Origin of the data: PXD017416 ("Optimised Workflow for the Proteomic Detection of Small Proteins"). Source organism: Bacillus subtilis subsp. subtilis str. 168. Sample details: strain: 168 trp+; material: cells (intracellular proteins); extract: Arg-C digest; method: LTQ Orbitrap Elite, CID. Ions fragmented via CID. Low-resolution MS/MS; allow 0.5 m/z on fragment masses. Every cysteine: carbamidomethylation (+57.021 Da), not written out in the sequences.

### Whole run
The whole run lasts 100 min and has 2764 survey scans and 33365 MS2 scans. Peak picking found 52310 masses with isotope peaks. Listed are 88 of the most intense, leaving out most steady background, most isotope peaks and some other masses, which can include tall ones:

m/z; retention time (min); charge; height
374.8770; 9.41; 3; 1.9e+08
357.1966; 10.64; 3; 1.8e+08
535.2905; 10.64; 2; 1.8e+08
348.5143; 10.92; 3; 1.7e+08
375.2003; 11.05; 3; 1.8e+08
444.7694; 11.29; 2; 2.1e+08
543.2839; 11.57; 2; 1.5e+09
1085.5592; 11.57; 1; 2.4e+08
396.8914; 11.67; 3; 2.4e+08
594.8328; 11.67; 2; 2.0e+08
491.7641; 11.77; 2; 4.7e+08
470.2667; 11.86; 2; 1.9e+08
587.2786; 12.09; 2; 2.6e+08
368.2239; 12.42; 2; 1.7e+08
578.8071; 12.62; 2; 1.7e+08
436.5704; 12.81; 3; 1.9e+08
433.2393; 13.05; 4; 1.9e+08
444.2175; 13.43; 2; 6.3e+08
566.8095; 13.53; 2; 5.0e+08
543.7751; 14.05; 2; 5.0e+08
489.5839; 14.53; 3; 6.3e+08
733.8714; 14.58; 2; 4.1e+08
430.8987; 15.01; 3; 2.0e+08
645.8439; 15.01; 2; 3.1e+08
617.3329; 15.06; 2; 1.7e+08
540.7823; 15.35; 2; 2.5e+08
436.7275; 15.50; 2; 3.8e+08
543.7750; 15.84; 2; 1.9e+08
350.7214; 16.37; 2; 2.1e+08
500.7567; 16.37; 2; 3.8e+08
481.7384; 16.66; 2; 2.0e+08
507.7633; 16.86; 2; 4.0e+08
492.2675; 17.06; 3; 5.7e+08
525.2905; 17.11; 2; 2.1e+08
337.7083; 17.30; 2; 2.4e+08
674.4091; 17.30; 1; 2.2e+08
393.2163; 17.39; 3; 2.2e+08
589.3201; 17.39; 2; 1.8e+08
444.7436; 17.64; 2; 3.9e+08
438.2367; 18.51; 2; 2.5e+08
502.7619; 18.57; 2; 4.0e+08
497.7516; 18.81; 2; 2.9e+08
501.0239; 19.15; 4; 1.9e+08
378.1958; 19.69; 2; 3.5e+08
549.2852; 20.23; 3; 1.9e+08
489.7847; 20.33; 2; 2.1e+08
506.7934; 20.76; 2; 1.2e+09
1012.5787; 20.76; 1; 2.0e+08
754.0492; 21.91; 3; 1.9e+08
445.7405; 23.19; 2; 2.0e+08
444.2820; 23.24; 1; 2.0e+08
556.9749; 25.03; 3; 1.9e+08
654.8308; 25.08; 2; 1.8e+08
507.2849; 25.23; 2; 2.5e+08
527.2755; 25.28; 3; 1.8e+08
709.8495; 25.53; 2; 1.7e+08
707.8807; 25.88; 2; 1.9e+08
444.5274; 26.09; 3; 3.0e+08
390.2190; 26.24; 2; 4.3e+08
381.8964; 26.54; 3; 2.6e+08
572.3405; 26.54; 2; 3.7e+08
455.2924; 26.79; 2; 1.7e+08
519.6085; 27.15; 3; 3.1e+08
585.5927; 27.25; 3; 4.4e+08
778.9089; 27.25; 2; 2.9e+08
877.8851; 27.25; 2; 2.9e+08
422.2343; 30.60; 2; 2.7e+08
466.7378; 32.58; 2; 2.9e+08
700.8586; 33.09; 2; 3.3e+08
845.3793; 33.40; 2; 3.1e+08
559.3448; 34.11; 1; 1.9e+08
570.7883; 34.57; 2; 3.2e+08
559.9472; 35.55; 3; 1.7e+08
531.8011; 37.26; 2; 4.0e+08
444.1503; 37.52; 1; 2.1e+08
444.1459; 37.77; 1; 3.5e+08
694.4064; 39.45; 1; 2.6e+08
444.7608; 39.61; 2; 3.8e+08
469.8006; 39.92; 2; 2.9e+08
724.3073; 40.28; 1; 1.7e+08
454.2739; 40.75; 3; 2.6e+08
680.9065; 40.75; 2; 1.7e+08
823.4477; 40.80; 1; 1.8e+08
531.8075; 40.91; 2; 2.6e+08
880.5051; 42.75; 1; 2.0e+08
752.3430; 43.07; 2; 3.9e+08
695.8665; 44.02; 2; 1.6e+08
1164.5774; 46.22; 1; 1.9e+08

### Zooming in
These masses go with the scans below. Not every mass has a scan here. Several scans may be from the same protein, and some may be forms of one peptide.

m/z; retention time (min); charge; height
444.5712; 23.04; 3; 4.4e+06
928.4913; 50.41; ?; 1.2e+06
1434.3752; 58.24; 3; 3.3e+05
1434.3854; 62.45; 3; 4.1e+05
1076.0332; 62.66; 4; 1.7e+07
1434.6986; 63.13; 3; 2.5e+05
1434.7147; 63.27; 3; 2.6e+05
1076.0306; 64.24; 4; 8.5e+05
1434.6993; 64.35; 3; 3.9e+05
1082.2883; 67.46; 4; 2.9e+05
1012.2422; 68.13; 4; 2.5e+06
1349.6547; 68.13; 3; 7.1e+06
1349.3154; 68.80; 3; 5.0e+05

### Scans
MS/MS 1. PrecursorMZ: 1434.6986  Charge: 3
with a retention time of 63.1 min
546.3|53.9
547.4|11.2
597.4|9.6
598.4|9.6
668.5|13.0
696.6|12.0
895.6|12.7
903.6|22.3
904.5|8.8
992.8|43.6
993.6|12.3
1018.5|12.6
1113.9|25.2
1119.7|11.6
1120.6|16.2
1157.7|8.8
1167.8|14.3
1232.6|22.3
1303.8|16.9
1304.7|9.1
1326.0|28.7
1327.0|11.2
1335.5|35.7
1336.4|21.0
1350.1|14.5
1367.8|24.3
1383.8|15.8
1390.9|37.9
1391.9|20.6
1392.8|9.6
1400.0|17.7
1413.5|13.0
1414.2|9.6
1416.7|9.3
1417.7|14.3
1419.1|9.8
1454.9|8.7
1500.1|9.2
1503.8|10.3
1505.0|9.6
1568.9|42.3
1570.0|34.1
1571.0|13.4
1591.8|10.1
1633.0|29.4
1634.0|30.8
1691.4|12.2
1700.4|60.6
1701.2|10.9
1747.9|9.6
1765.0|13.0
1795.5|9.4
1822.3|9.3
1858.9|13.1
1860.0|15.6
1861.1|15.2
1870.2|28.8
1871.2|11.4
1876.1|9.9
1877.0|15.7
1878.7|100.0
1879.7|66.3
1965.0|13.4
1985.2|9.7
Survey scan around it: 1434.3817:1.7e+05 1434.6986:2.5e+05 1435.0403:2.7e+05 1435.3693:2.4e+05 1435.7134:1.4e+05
Suggested sequence: VRELVVQAGNTGTQ[Deamidated]DKATDLQ[Deamidated]SIQDEISALTDEIDGISNR (prob. 20%); or VRELVVQAGN[Deamidated]TGTQ[Deamidated]DKATDLQSIQDEISALTDEIDGISNR (prob. 15%); or VRELVVQAGNTGTQDKATDLQ[Deamidated]SIQ[Deamidated]DEISALTDEIDGISNR (prob. 15%); or VRELVVQAGN[Deamidated]TGTQDKATDLQ[Deamidated]SIQDEISALTDEIDGISNR (prob. 10%)
Too few site-determining ions to place the modification firmly.
Source protein: Flagellin (hag, P02968), if the peptide is right
Identified fragments (top candidate): 546.3 y5, 903.6 y8, 1018.5 y9, 1119.7 y10, 1232.6 y11, 1303.8 y12, 1390.9 y13, 1503.8 y14, 1633.0 y15, 1747.9 y16, 1876.1 y17, 1350.1 y38+++, 597.4 b5, 696.6 b6, 895.6 b8, 1167.8 b11, 1326.0 b13, 1454.9 b14, 1985.2 b19, 1157.7 b22++, 1335.5 b25++, 1700.4 b32++, 1765.0 b33++, 1878.7 b35++, 1858.9 y17-NH3, 1870.2 b18 or b35-H2O++, 547.4 y5 iso1, 904.5 y8 iso1, 1304.7 y12 iso1, 1327.0 b13 iso1, 1391.9 y13 iso1, 1505.0 y14 iso1, 1634.0 y15 iso1, 1860.0 y17-NH3 iso1

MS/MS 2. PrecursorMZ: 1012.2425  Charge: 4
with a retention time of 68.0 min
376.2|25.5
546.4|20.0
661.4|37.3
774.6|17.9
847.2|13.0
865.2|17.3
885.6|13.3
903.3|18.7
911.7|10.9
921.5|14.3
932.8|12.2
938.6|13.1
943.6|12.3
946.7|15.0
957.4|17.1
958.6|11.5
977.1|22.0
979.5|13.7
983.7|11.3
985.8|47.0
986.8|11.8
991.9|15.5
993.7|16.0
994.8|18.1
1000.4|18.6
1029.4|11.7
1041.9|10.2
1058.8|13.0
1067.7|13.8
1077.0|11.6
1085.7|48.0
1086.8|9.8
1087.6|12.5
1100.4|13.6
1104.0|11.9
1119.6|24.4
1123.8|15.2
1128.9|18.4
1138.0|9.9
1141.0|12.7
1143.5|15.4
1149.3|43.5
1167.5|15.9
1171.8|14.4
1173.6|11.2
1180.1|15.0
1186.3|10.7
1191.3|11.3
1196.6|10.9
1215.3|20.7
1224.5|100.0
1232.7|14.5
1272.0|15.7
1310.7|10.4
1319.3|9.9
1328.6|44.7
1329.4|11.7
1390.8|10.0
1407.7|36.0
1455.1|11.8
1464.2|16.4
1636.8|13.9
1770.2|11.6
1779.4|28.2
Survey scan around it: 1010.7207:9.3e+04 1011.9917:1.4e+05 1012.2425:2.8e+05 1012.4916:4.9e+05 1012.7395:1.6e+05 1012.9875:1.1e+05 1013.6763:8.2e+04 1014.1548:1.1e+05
Suggested sequence: ELVVQAGNTGTQDKATDLQ[Deamidated]SIQDEISALTDEIDGISNR (prob. 25%); or ELVVQ[Deamidated]AGNTGTQDKATDLQSIQDEISALTDEIDGISNR (prob. 15%); or ELVVQAGN[Deamidated]TGTQDKATDLQSIQDEISALTDEIDGISNR (prob. 15%); or ELVVQAGNTGTQ[Deamidated]DKATDLQSIQDEISALTDEIDGISNR (prob. 15%)
Too few site-determining ions to place the modification firmly.
Source protein: Flagellin (hag, P02968), if the peptide is right
Identified fragments (top candidate): 376.2 y3, 546.4 y5, 661.4 y6, 774.6 y7, 1119.6 y10, 1232.7 y11, 1390.8 y13, 938.6 y17++, 865.2 b17++, 921.5 b18++, 985.8 b19++, 1328.6 b25++, 1407.7 b27++, 1464.2 b28++, 1636.8 b31++, 1779.4 b34++, 977.1 b19-H2O++

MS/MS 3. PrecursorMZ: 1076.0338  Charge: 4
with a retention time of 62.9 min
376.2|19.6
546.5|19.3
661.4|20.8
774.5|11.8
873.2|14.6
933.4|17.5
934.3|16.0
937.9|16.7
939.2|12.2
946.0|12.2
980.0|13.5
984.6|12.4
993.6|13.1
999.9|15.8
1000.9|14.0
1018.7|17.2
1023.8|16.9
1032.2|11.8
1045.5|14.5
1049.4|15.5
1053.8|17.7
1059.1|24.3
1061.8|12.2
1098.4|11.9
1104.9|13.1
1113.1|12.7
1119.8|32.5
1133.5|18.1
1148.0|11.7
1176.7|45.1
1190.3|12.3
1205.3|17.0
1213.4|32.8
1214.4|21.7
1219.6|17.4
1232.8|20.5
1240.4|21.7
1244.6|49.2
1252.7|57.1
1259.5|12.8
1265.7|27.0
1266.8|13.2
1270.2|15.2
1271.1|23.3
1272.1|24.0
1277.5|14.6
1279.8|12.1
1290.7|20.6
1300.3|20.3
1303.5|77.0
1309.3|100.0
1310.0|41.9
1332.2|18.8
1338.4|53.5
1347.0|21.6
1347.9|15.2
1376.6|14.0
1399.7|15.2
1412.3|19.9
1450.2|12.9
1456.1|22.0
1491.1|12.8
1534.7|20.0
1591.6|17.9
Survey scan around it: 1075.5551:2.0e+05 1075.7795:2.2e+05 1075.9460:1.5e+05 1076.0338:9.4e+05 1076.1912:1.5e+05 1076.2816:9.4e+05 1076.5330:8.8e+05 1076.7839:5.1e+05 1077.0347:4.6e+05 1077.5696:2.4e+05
Suggested sequence: VRELVVQAGNTGTQDKATDLQSIQDEISALTDEIDGISNR via the M+1 peak (prob. 30%); or VRELVVQAGNTGTQDKATDLQSIQ[Deamidated]DEISALTDEIDGISNR (prob. 15%); or VRELVVQ[Deamidated]AGNTGTQDKATDLQSIQDEISALTDEIDGISNR (prob. 10%); or VRELVVQAGNTGTQ[Deamidated]DKATDLQSIQDEISALTDEIDGISNR (prob. 10%)
Source protein: Flagellin (hag, P02968), if the peptide is right
Identified fragments (top candidate): 376.2 y3, 546.5 y5, 661.4 y6, 774.5 y7, 1018.7 y9, 1119.8 y10, 1232.8 y11, 1045.5 y29+++, 1049.4 b20++, 1113.1 b21++, 1213.4 b23++, 1277.5 b24++, 933.4 b26+++, 1456.1 b27++, 1023.8 b29+++, 1591.6 b30++, 1133.5 b32+++, 1176.7 b33+++, 1252.7 b35+++, 1309.3 b37+++, 1338.4 b38+++

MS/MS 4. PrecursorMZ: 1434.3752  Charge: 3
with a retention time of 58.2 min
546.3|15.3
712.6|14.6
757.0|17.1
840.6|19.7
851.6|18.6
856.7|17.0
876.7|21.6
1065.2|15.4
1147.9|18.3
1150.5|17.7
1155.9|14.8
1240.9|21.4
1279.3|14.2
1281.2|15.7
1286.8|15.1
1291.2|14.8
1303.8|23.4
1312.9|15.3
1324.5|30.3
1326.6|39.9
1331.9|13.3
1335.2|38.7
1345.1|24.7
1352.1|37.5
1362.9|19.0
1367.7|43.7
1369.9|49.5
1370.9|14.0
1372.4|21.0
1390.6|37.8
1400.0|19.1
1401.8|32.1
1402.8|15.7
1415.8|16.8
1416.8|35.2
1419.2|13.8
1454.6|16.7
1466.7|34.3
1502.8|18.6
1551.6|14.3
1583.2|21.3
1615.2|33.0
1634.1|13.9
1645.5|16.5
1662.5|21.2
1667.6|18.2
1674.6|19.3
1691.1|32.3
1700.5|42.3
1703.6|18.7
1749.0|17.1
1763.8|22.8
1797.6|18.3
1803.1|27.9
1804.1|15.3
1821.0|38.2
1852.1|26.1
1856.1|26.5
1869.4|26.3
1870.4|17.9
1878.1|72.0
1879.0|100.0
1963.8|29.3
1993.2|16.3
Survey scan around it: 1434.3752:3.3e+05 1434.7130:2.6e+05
Suggested sequence: VRELVVQ[Deamidated]AGNTGTQDKATDLQSIQDEISALTDEIDGISNR (prob. 10%); or VRELVVQAGNTGTQ[Deamidated]DKATDLQSIQDEISALTDEIDGISNR (prob. 5%); or VRELVVQAGN[Deamidated]TGTQDKATDLQSIQDEISALTDEIDGISNR (prob. 5%); or VRELVVQAGNTGTQDKATDLQ[Deamidated]SIQDEISALTDEIDGISNR (prob. 5%)
Too few site-determining ions to place the modification firmly.
Source protein: Flagellin (hag, P02968), if the peptide is right
Identified fragments (top candidate): 546.3 y5, 1390.6 y13, 1674.6 y31++, 1703.6 y32++, 1803.1 y34++, 1326.6 b13, 1454.6 b14, 1335.2 b25++, 1400.0 b26++, 1821.0 b34++, 1878.1 b35++, 1963.8 b37++, 1869.4 b35-H2O++

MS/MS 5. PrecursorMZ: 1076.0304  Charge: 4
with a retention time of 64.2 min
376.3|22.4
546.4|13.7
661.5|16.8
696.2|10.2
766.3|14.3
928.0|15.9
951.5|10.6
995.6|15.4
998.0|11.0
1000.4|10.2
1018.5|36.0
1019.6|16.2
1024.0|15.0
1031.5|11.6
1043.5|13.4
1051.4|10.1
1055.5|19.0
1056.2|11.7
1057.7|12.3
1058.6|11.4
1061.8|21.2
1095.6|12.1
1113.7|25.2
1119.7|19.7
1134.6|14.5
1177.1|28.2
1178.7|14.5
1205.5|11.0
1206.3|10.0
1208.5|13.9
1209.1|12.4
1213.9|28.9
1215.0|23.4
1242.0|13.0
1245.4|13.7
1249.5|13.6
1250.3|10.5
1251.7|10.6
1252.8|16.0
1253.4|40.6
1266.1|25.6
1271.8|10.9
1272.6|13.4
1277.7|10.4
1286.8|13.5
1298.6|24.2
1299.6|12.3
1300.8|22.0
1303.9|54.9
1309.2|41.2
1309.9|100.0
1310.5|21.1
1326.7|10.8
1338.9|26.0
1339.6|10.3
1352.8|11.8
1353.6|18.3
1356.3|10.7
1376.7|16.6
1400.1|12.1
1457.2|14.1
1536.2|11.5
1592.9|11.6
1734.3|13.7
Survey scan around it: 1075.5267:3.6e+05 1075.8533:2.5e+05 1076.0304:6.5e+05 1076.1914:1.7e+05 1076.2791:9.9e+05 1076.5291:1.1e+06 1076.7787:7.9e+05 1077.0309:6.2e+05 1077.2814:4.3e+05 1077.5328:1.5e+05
Suggested sequence: VRELVVQ[Deamidated]AGNTGTQDKATDLQSIQDEISALTDEIDGISNR (prob. 30%); or VRELVVQAGN[Deamidated]TGTQDKATDLQSIQDEISALTDEIDGISNR (prob. 25%); or VRELVVQAGNTGTQDKATDLQ[Deamidated]SIQDEISALTDEIDGISNR (prob. 10%); or VRELVVQAGNTGTQ[Deamidated]DKATDLQSIQDEISALTDEIDGISNR (prob. 10%)
Too few site-determining ions to place the modification firmly.
Source protein: Flagellin (hag, P02968), if the peptide is right
Identified fragments (top candidate): 376.3 y3, 546.4 y5, 661.5 y6, 1018.5 y9, 1119.7 y10, 1303.9 y12, 696.2 y13++, 1113.7 b21++, 1213.9 b23++, 1277.7 b24++, 1400.1 b26++, 1061.8 b30+++, 1095.6 b31+++, 1376.7 b39+++, 1286.8 y12-NH3, 1019.6 y9 iso1

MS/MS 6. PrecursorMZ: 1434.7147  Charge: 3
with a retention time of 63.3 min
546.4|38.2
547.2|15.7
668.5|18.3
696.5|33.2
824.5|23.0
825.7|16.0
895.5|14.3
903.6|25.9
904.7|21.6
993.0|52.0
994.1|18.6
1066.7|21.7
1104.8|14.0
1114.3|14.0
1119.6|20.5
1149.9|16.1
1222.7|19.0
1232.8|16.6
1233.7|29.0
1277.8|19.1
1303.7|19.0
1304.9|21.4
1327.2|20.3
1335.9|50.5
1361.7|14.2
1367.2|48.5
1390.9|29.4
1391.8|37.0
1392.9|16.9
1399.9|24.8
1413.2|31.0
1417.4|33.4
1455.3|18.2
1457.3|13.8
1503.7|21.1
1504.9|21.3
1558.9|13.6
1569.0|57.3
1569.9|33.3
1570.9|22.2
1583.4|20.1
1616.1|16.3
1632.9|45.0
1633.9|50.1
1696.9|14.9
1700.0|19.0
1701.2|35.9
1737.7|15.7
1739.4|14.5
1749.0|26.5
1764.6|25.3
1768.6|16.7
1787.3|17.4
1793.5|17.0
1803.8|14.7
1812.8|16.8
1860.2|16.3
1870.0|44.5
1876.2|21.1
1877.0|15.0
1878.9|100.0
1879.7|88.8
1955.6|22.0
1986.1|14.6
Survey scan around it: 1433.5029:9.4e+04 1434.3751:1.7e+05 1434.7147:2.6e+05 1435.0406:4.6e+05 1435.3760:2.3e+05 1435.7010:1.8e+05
Suggested sequence: VRELVVQAGNTGTQ[Deamidated]DKATDLQ[Deamidated]SIQDEISALTDEIDGISNR (prob. 30%); or VRELVVQAGN[Deamidated]TGTQDKATDLQ[Deamidated]SIQDEISALTDEIDGISNR (prob. 15%); or VRELVVQAGNTGTQ[Deamidated]DKATDLQSIQ[Deamidated]DEISALTDEIDGISNR (prob. 15%); or VRELVVQ[Deamidated]AGNTGTQDKATDLQ[Deamidated]SIQDEISALTDEIDGISNR (prob. 10%)
Too few site-determining ions to place the modification firmly.
Source protein: Flagellin (hag, P02968), if the peptide is right
Identified fragments (top candidate): 546.4 y5, 903.6 y8, 1119.6 y10, 1232.8 y11, 1303.7 y12, 1503.7 y14, 1632.9 y15, 1367.2 y25++, 1803.8 y34++, 696.5 b6, 824.5 b7, 895.5 b8, 1066.7 b10, 1870.0 b18, 993.0 b19++, 1114.3 b21++, 1335.9 b25++, 1878.9 b35++, 1583.4 b30-H2O++, 1633.9 b31-H2O++, 668.5 a6, 547.2 y5 iso1, 1504.9 y14 iso1

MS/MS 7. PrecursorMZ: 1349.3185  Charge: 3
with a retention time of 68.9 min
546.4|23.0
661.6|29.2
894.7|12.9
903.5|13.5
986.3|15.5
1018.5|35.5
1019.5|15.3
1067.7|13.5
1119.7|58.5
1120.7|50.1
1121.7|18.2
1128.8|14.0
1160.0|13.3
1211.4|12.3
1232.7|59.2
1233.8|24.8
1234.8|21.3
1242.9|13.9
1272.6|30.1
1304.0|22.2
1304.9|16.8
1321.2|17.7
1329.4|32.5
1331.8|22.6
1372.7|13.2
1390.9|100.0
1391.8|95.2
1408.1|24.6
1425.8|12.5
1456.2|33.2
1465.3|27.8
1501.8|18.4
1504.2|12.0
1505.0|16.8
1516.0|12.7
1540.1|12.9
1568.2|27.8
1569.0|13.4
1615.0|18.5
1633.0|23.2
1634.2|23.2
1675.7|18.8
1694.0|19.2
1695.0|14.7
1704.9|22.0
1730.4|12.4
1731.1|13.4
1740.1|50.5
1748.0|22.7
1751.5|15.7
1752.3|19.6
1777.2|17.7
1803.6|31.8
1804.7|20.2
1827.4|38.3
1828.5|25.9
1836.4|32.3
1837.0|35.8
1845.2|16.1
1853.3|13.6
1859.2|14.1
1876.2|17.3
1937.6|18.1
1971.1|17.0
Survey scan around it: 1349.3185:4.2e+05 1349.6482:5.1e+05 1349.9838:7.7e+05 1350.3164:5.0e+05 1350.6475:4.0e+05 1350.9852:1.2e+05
Suggested sequence: ELVVQAGNTGTQDKATDLQ[Deamidated]SIQDEISALTDEIDGISNR (prob. 25%); or ELVVQAGNTGTQ[Deamidated]DKATDLQSIQDEISALTDEIDGISNR (prob. 25%); or ELVVQAGN[Deamidated]TGTQDKATDLQSIQDEISALTDEIDGISNR (prob. 10%); or ELVVQ[Deamidated]AGNTGTQDKATDLQSIQDEISALTDEIDGISNR (prob. 10%)
Too few site-determining ions to place the modification firmly.
Source protein: Flagellin (hag, P02968), if the peptide is right
Identified fragments (top candidate): 546.4 y5, 661.6 y6, 903.5 y8, 1018.5 y9, 1119.7 y10, 1232.7 y11, 1390.9 y13, 1633.0 y15, 1748.0 y16, 1876.2 y17, 1160.0 y21++, 1568.2 y29++, 1675.7 y31++, 1803.6 y34++, 1853.3 y35++, 1971.1 b19, 986.3 b19++, 1272.6 b24++, 1372.7 b26++, 1408.1 b27++, 1836.4 b35++, 1615.0 y15-H2O, 894.7 b9-H2O, 1019.5 y9 iso1, 1120.7 y10 iso1, 1233.8 y11 iso1, 1391.8 y13 iso1, 1634.2 y15 iso1

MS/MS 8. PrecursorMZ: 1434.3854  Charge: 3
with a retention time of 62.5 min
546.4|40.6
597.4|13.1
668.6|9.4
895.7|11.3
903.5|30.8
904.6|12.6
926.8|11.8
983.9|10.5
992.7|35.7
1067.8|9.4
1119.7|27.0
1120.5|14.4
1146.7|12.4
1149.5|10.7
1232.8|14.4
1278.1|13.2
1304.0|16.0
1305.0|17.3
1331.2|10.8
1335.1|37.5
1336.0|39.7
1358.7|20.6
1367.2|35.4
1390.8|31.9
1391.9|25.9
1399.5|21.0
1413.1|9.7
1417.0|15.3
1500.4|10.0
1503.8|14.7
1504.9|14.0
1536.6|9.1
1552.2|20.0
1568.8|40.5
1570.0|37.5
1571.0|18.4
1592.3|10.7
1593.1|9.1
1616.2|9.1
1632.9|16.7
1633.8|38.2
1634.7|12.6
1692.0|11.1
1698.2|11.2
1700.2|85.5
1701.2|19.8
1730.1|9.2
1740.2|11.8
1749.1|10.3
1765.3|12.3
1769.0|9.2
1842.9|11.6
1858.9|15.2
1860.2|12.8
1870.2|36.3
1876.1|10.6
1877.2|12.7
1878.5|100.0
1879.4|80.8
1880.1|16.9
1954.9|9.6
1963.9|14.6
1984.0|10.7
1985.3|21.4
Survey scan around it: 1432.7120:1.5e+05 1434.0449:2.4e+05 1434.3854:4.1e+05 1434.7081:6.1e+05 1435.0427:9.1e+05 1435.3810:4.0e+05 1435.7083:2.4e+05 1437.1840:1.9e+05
Suggested sequence: VRELVVQAGNTGTQDKATDLQ[Deamidated]SIQDEISALTDEIDGISNR (prob. 40%); or VRELVVQAGNTGTQDKATDLQSIQ[Deamidated]DEISALTDEIDGISNR (prob. 35%)
Too few site-determining ions to place the modification firmly.
Source protein: Flagellin (hag, P02968), if the peptide is right
Identified fragments (top candidate): 546.4 y5, 903.5 y8, 1119.7 y10, 1390.8 y13, 1503.8 y14, 1632.9 y15, 1367.2 y25++, 597.4 b5, 895.7 b8, 1568.8 b15, 1984.0 b19, 992.7 b19++, 1278.1 b24++, 1335.1 b25++, 1592.3 b30++, 1700.2 b32++, 1878.5 b35++, 1963.9 b37++, 1858.9 y17-NH3, 904.6 y8 iso1, 1391.9 y13 iso1, 1504.9 y14 iso1

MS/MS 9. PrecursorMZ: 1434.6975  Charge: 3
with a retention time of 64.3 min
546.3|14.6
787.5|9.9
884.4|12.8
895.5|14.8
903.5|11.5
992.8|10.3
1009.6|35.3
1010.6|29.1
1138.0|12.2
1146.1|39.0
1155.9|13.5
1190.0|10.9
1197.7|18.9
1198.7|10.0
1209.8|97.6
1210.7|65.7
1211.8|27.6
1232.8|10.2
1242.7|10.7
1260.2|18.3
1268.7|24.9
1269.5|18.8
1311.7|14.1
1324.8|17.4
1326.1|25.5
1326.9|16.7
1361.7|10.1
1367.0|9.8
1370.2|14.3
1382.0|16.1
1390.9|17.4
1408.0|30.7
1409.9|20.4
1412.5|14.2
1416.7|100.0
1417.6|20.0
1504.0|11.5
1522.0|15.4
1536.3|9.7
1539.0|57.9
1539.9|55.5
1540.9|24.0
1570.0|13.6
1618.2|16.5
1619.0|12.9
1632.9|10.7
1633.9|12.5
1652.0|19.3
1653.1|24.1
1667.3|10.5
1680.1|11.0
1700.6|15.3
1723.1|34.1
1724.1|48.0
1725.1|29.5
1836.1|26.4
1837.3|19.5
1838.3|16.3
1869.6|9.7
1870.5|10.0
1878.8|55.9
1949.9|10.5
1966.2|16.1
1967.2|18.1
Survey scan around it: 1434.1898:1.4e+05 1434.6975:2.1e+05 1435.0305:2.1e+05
Suggested sequence: VRELVVQAGN[Deamidated]TGTQDKATDLQ[Deamidated]SIQDEISALTDEIDGISNR (prob. 20%); or VRELVVQAGN[Deamidated]TGTQDKATDLQSIQ[Deamidated]DEISALTDEIDGISNR (prob. 15%); or VRELVVQAGNTGTQ[Deamidated]DKATDLQ[Deamidated]SIQDEISALTDEIDGISNR (prob. 10%); or VRELVVQAGNTGTQ[Deamidated]DKATDLQSIQ[Deamidated]DEISALTDEIDGISNR (prob. 10%)
Too few site-determining ions to place the modification firmly.
Source protein: Flagellin (hag, P02968), if the peptide is right
Identified fragments (top candidate): 546.3 y5, 903.5 y8, 1232.8 y11, 1632.9 y15, 1367.0 y25++, 1539.0 y28++, 1618.2 y30++, 895.5 b8, 1570.0 b15, 1536.3 b29++, 1700.6 b32++, 1878.8 b35++, 1633.9 b31-H2O++, 992.8 y27+++ or b19++

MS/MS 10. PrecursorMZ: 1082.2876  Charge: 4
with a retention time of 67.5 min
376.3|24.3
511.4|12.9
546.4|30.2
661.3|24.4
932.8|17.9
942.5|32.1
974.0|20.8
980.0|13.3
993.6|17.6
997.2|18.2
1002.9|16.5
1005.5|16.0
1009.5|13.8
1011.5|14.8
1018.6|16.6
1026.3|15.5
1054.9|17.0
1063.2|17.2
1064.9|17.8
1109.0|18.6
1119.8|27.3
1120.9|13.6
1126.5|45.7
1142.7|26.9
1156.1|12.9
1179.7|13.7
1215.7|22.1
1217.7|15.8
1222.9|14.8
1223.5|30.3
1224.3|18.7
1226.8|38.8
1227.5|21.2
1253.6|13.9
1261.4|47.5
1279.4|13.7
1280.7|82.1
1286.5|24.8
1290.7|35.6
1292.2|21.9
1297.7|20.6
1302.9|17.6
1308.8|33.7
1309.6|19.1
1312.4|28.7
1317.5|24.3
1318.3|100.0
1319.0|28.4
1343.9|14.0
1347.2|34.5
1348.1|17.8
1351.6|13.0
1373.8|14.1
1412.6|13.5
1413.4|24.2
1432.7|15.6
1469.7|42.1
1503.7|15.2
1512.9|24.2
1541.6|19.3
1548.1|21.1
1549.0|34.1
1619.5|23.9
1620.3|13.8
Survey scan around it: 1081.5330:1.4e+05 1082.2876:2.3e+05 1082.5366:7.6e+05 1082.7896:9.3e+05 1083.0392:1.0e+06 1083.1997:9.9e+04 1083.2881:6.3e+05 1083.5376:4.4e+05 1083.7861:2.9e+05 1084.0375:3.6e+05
Suggested sequence: no reliable match

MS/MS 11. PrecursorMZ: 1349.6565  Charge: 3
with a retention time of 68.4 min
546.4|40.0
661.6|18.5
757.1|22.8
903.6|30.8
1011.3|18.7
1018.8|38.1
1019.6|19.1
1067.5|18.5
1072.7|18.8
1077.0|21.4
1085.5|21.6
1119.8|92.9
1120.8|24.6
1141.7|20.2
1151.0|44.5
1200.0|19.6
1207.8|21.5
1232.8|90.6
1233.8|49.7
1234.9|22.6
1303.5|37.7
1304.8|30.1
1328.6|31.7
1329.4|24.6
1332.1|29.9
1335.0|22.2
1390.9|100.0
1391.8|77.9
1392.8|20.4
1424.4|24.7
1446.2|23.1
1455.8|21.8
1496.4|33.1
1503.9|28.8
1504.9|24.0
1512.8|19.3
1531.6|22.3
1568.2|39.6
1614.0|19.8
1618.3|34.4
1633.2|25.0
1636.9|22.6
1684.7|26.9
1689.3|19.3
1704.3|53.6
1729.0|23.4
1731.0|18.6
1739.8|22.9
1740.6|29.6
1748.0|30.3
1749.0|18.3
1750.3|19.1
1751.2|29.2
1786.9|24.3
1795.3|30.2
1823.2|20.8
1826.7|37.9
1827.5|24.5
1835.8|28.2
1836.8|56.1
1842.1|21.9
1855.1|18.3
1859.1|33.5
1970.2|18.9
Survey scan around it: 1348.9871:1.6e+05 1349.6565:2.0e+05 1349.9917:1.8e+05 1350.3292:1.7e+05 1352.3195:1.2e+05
Suggested sequence: ELVVQAGNTGTQDKATDLQSIQ[Deamidated]DEISALTDEIDGISNR via the M+1 peak (prob. 25%); or ELVVQAGNTGTQDKATDLQ[Deamidated]SIQ[Deamidated]DEISALTDEIDGISNR (prob. 10%); or ELVVQAGN[Deamidated]TGTQ[Deamidated]DKATDLQSIQDEISALTDEIDGISNR (prob. 10%); or ELVVQAGNTGTQ[Deamidated]DKATDLQ[Deamidated]SIQDEISALTDEIDGISNR (prob. 10%)
Source protein: Flagellin (hag, P02968), if the peptide is right
Identified fragments (top candidate): 546.4 y5, 661.6 y6, 903.6 y8, 1018.8 y9, 1119.8 y10, 1232.8 y11, 1390.9 y13, 1503.9 y14, 1748.0 y16, 1303.5 y24++, 1568.2 y29++, 1618.3 y30++, 1739.8 y33++, 1512.8 b15, 757.1 b15++, 1614.0 b16, 1729.0 b17, 1842.1 b18, 1970.2 b19, 1207.8 b23++, 1328.6 b25++, 1636.9 b31++, 1751.2 b33++, 1684.7 b32-H2O++, 1019.6 y9 iso1, 1120.8 y10 iso1, 1233.8 y11 iso1, 1391.8 y13 iso1, 1504.9 y14 iso1, 1749.0 y16 iso1

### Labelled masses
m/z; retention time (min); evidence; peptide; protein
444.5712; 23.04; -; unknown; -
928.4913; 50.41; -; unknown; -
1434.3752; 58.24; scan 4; VRELVVQ[Deamidated]AGNTGTQDKATDLQSIQDEISALTDEIDGISNR (only a guess); hag, if the peptide is right
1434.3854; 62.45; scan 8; VRELVVQAGNTGTQDKATDLQ[Deamidated]SIQDEISALTDEIDGISNR (only a guess); hag, if the peptide is right
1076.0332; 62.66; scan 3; VRELVVQAGNTGTQDKATDLQSIQDEISALTDEIDGISNR via the M+1 peak (only a guess); hag, if the peptide is right
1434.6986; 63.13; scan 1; VRELVVQAGNTGTQ[Deamidated]DKATDLQ[Deamidated]SIQDEISALTDEIDGISNR (only a guess); hag, if the peptide is right
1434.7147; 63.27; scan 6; VRELVVQAGNTGTQ[Deamidated]DKATDLQ[Deamidated]SIQDEISALTDEIDGISNR (only a guess); hag, if the peptide is right
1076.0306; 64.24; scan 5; VRELVVQ[Deamidated]AGNTGTQDKATDLQSIQDEISALTDEIDGISNR (only a guess); hag, if the peptide is right
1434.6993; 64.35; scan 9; VRELVVQAGN[Deamidated]TGTQDKATDLQ[Deamidated]SIQDEISALTDEIDGISNR (only a guess); hag, if the peptide is right
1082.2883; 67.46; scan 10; unknown; -
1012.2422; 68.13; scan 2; ELVVQAGNTGTQDKATDLQ[Deamidated]SIQDEISALTDEIDGISNR (only a guess); hag, if the peptide is right
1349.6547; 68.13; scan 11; ELVVQAGNTGTQDKATDLQSIQ[Deamidated]DEISALTDEIDGISNR via the M+1 peak (only a guess); hag, if the peptide is right
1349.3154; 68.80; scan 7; ELVVQAGNTGTQDKATDLQ[Deamidated]SIQDEISALTDEIDGISNR (only a guess); hag, if the peptide is right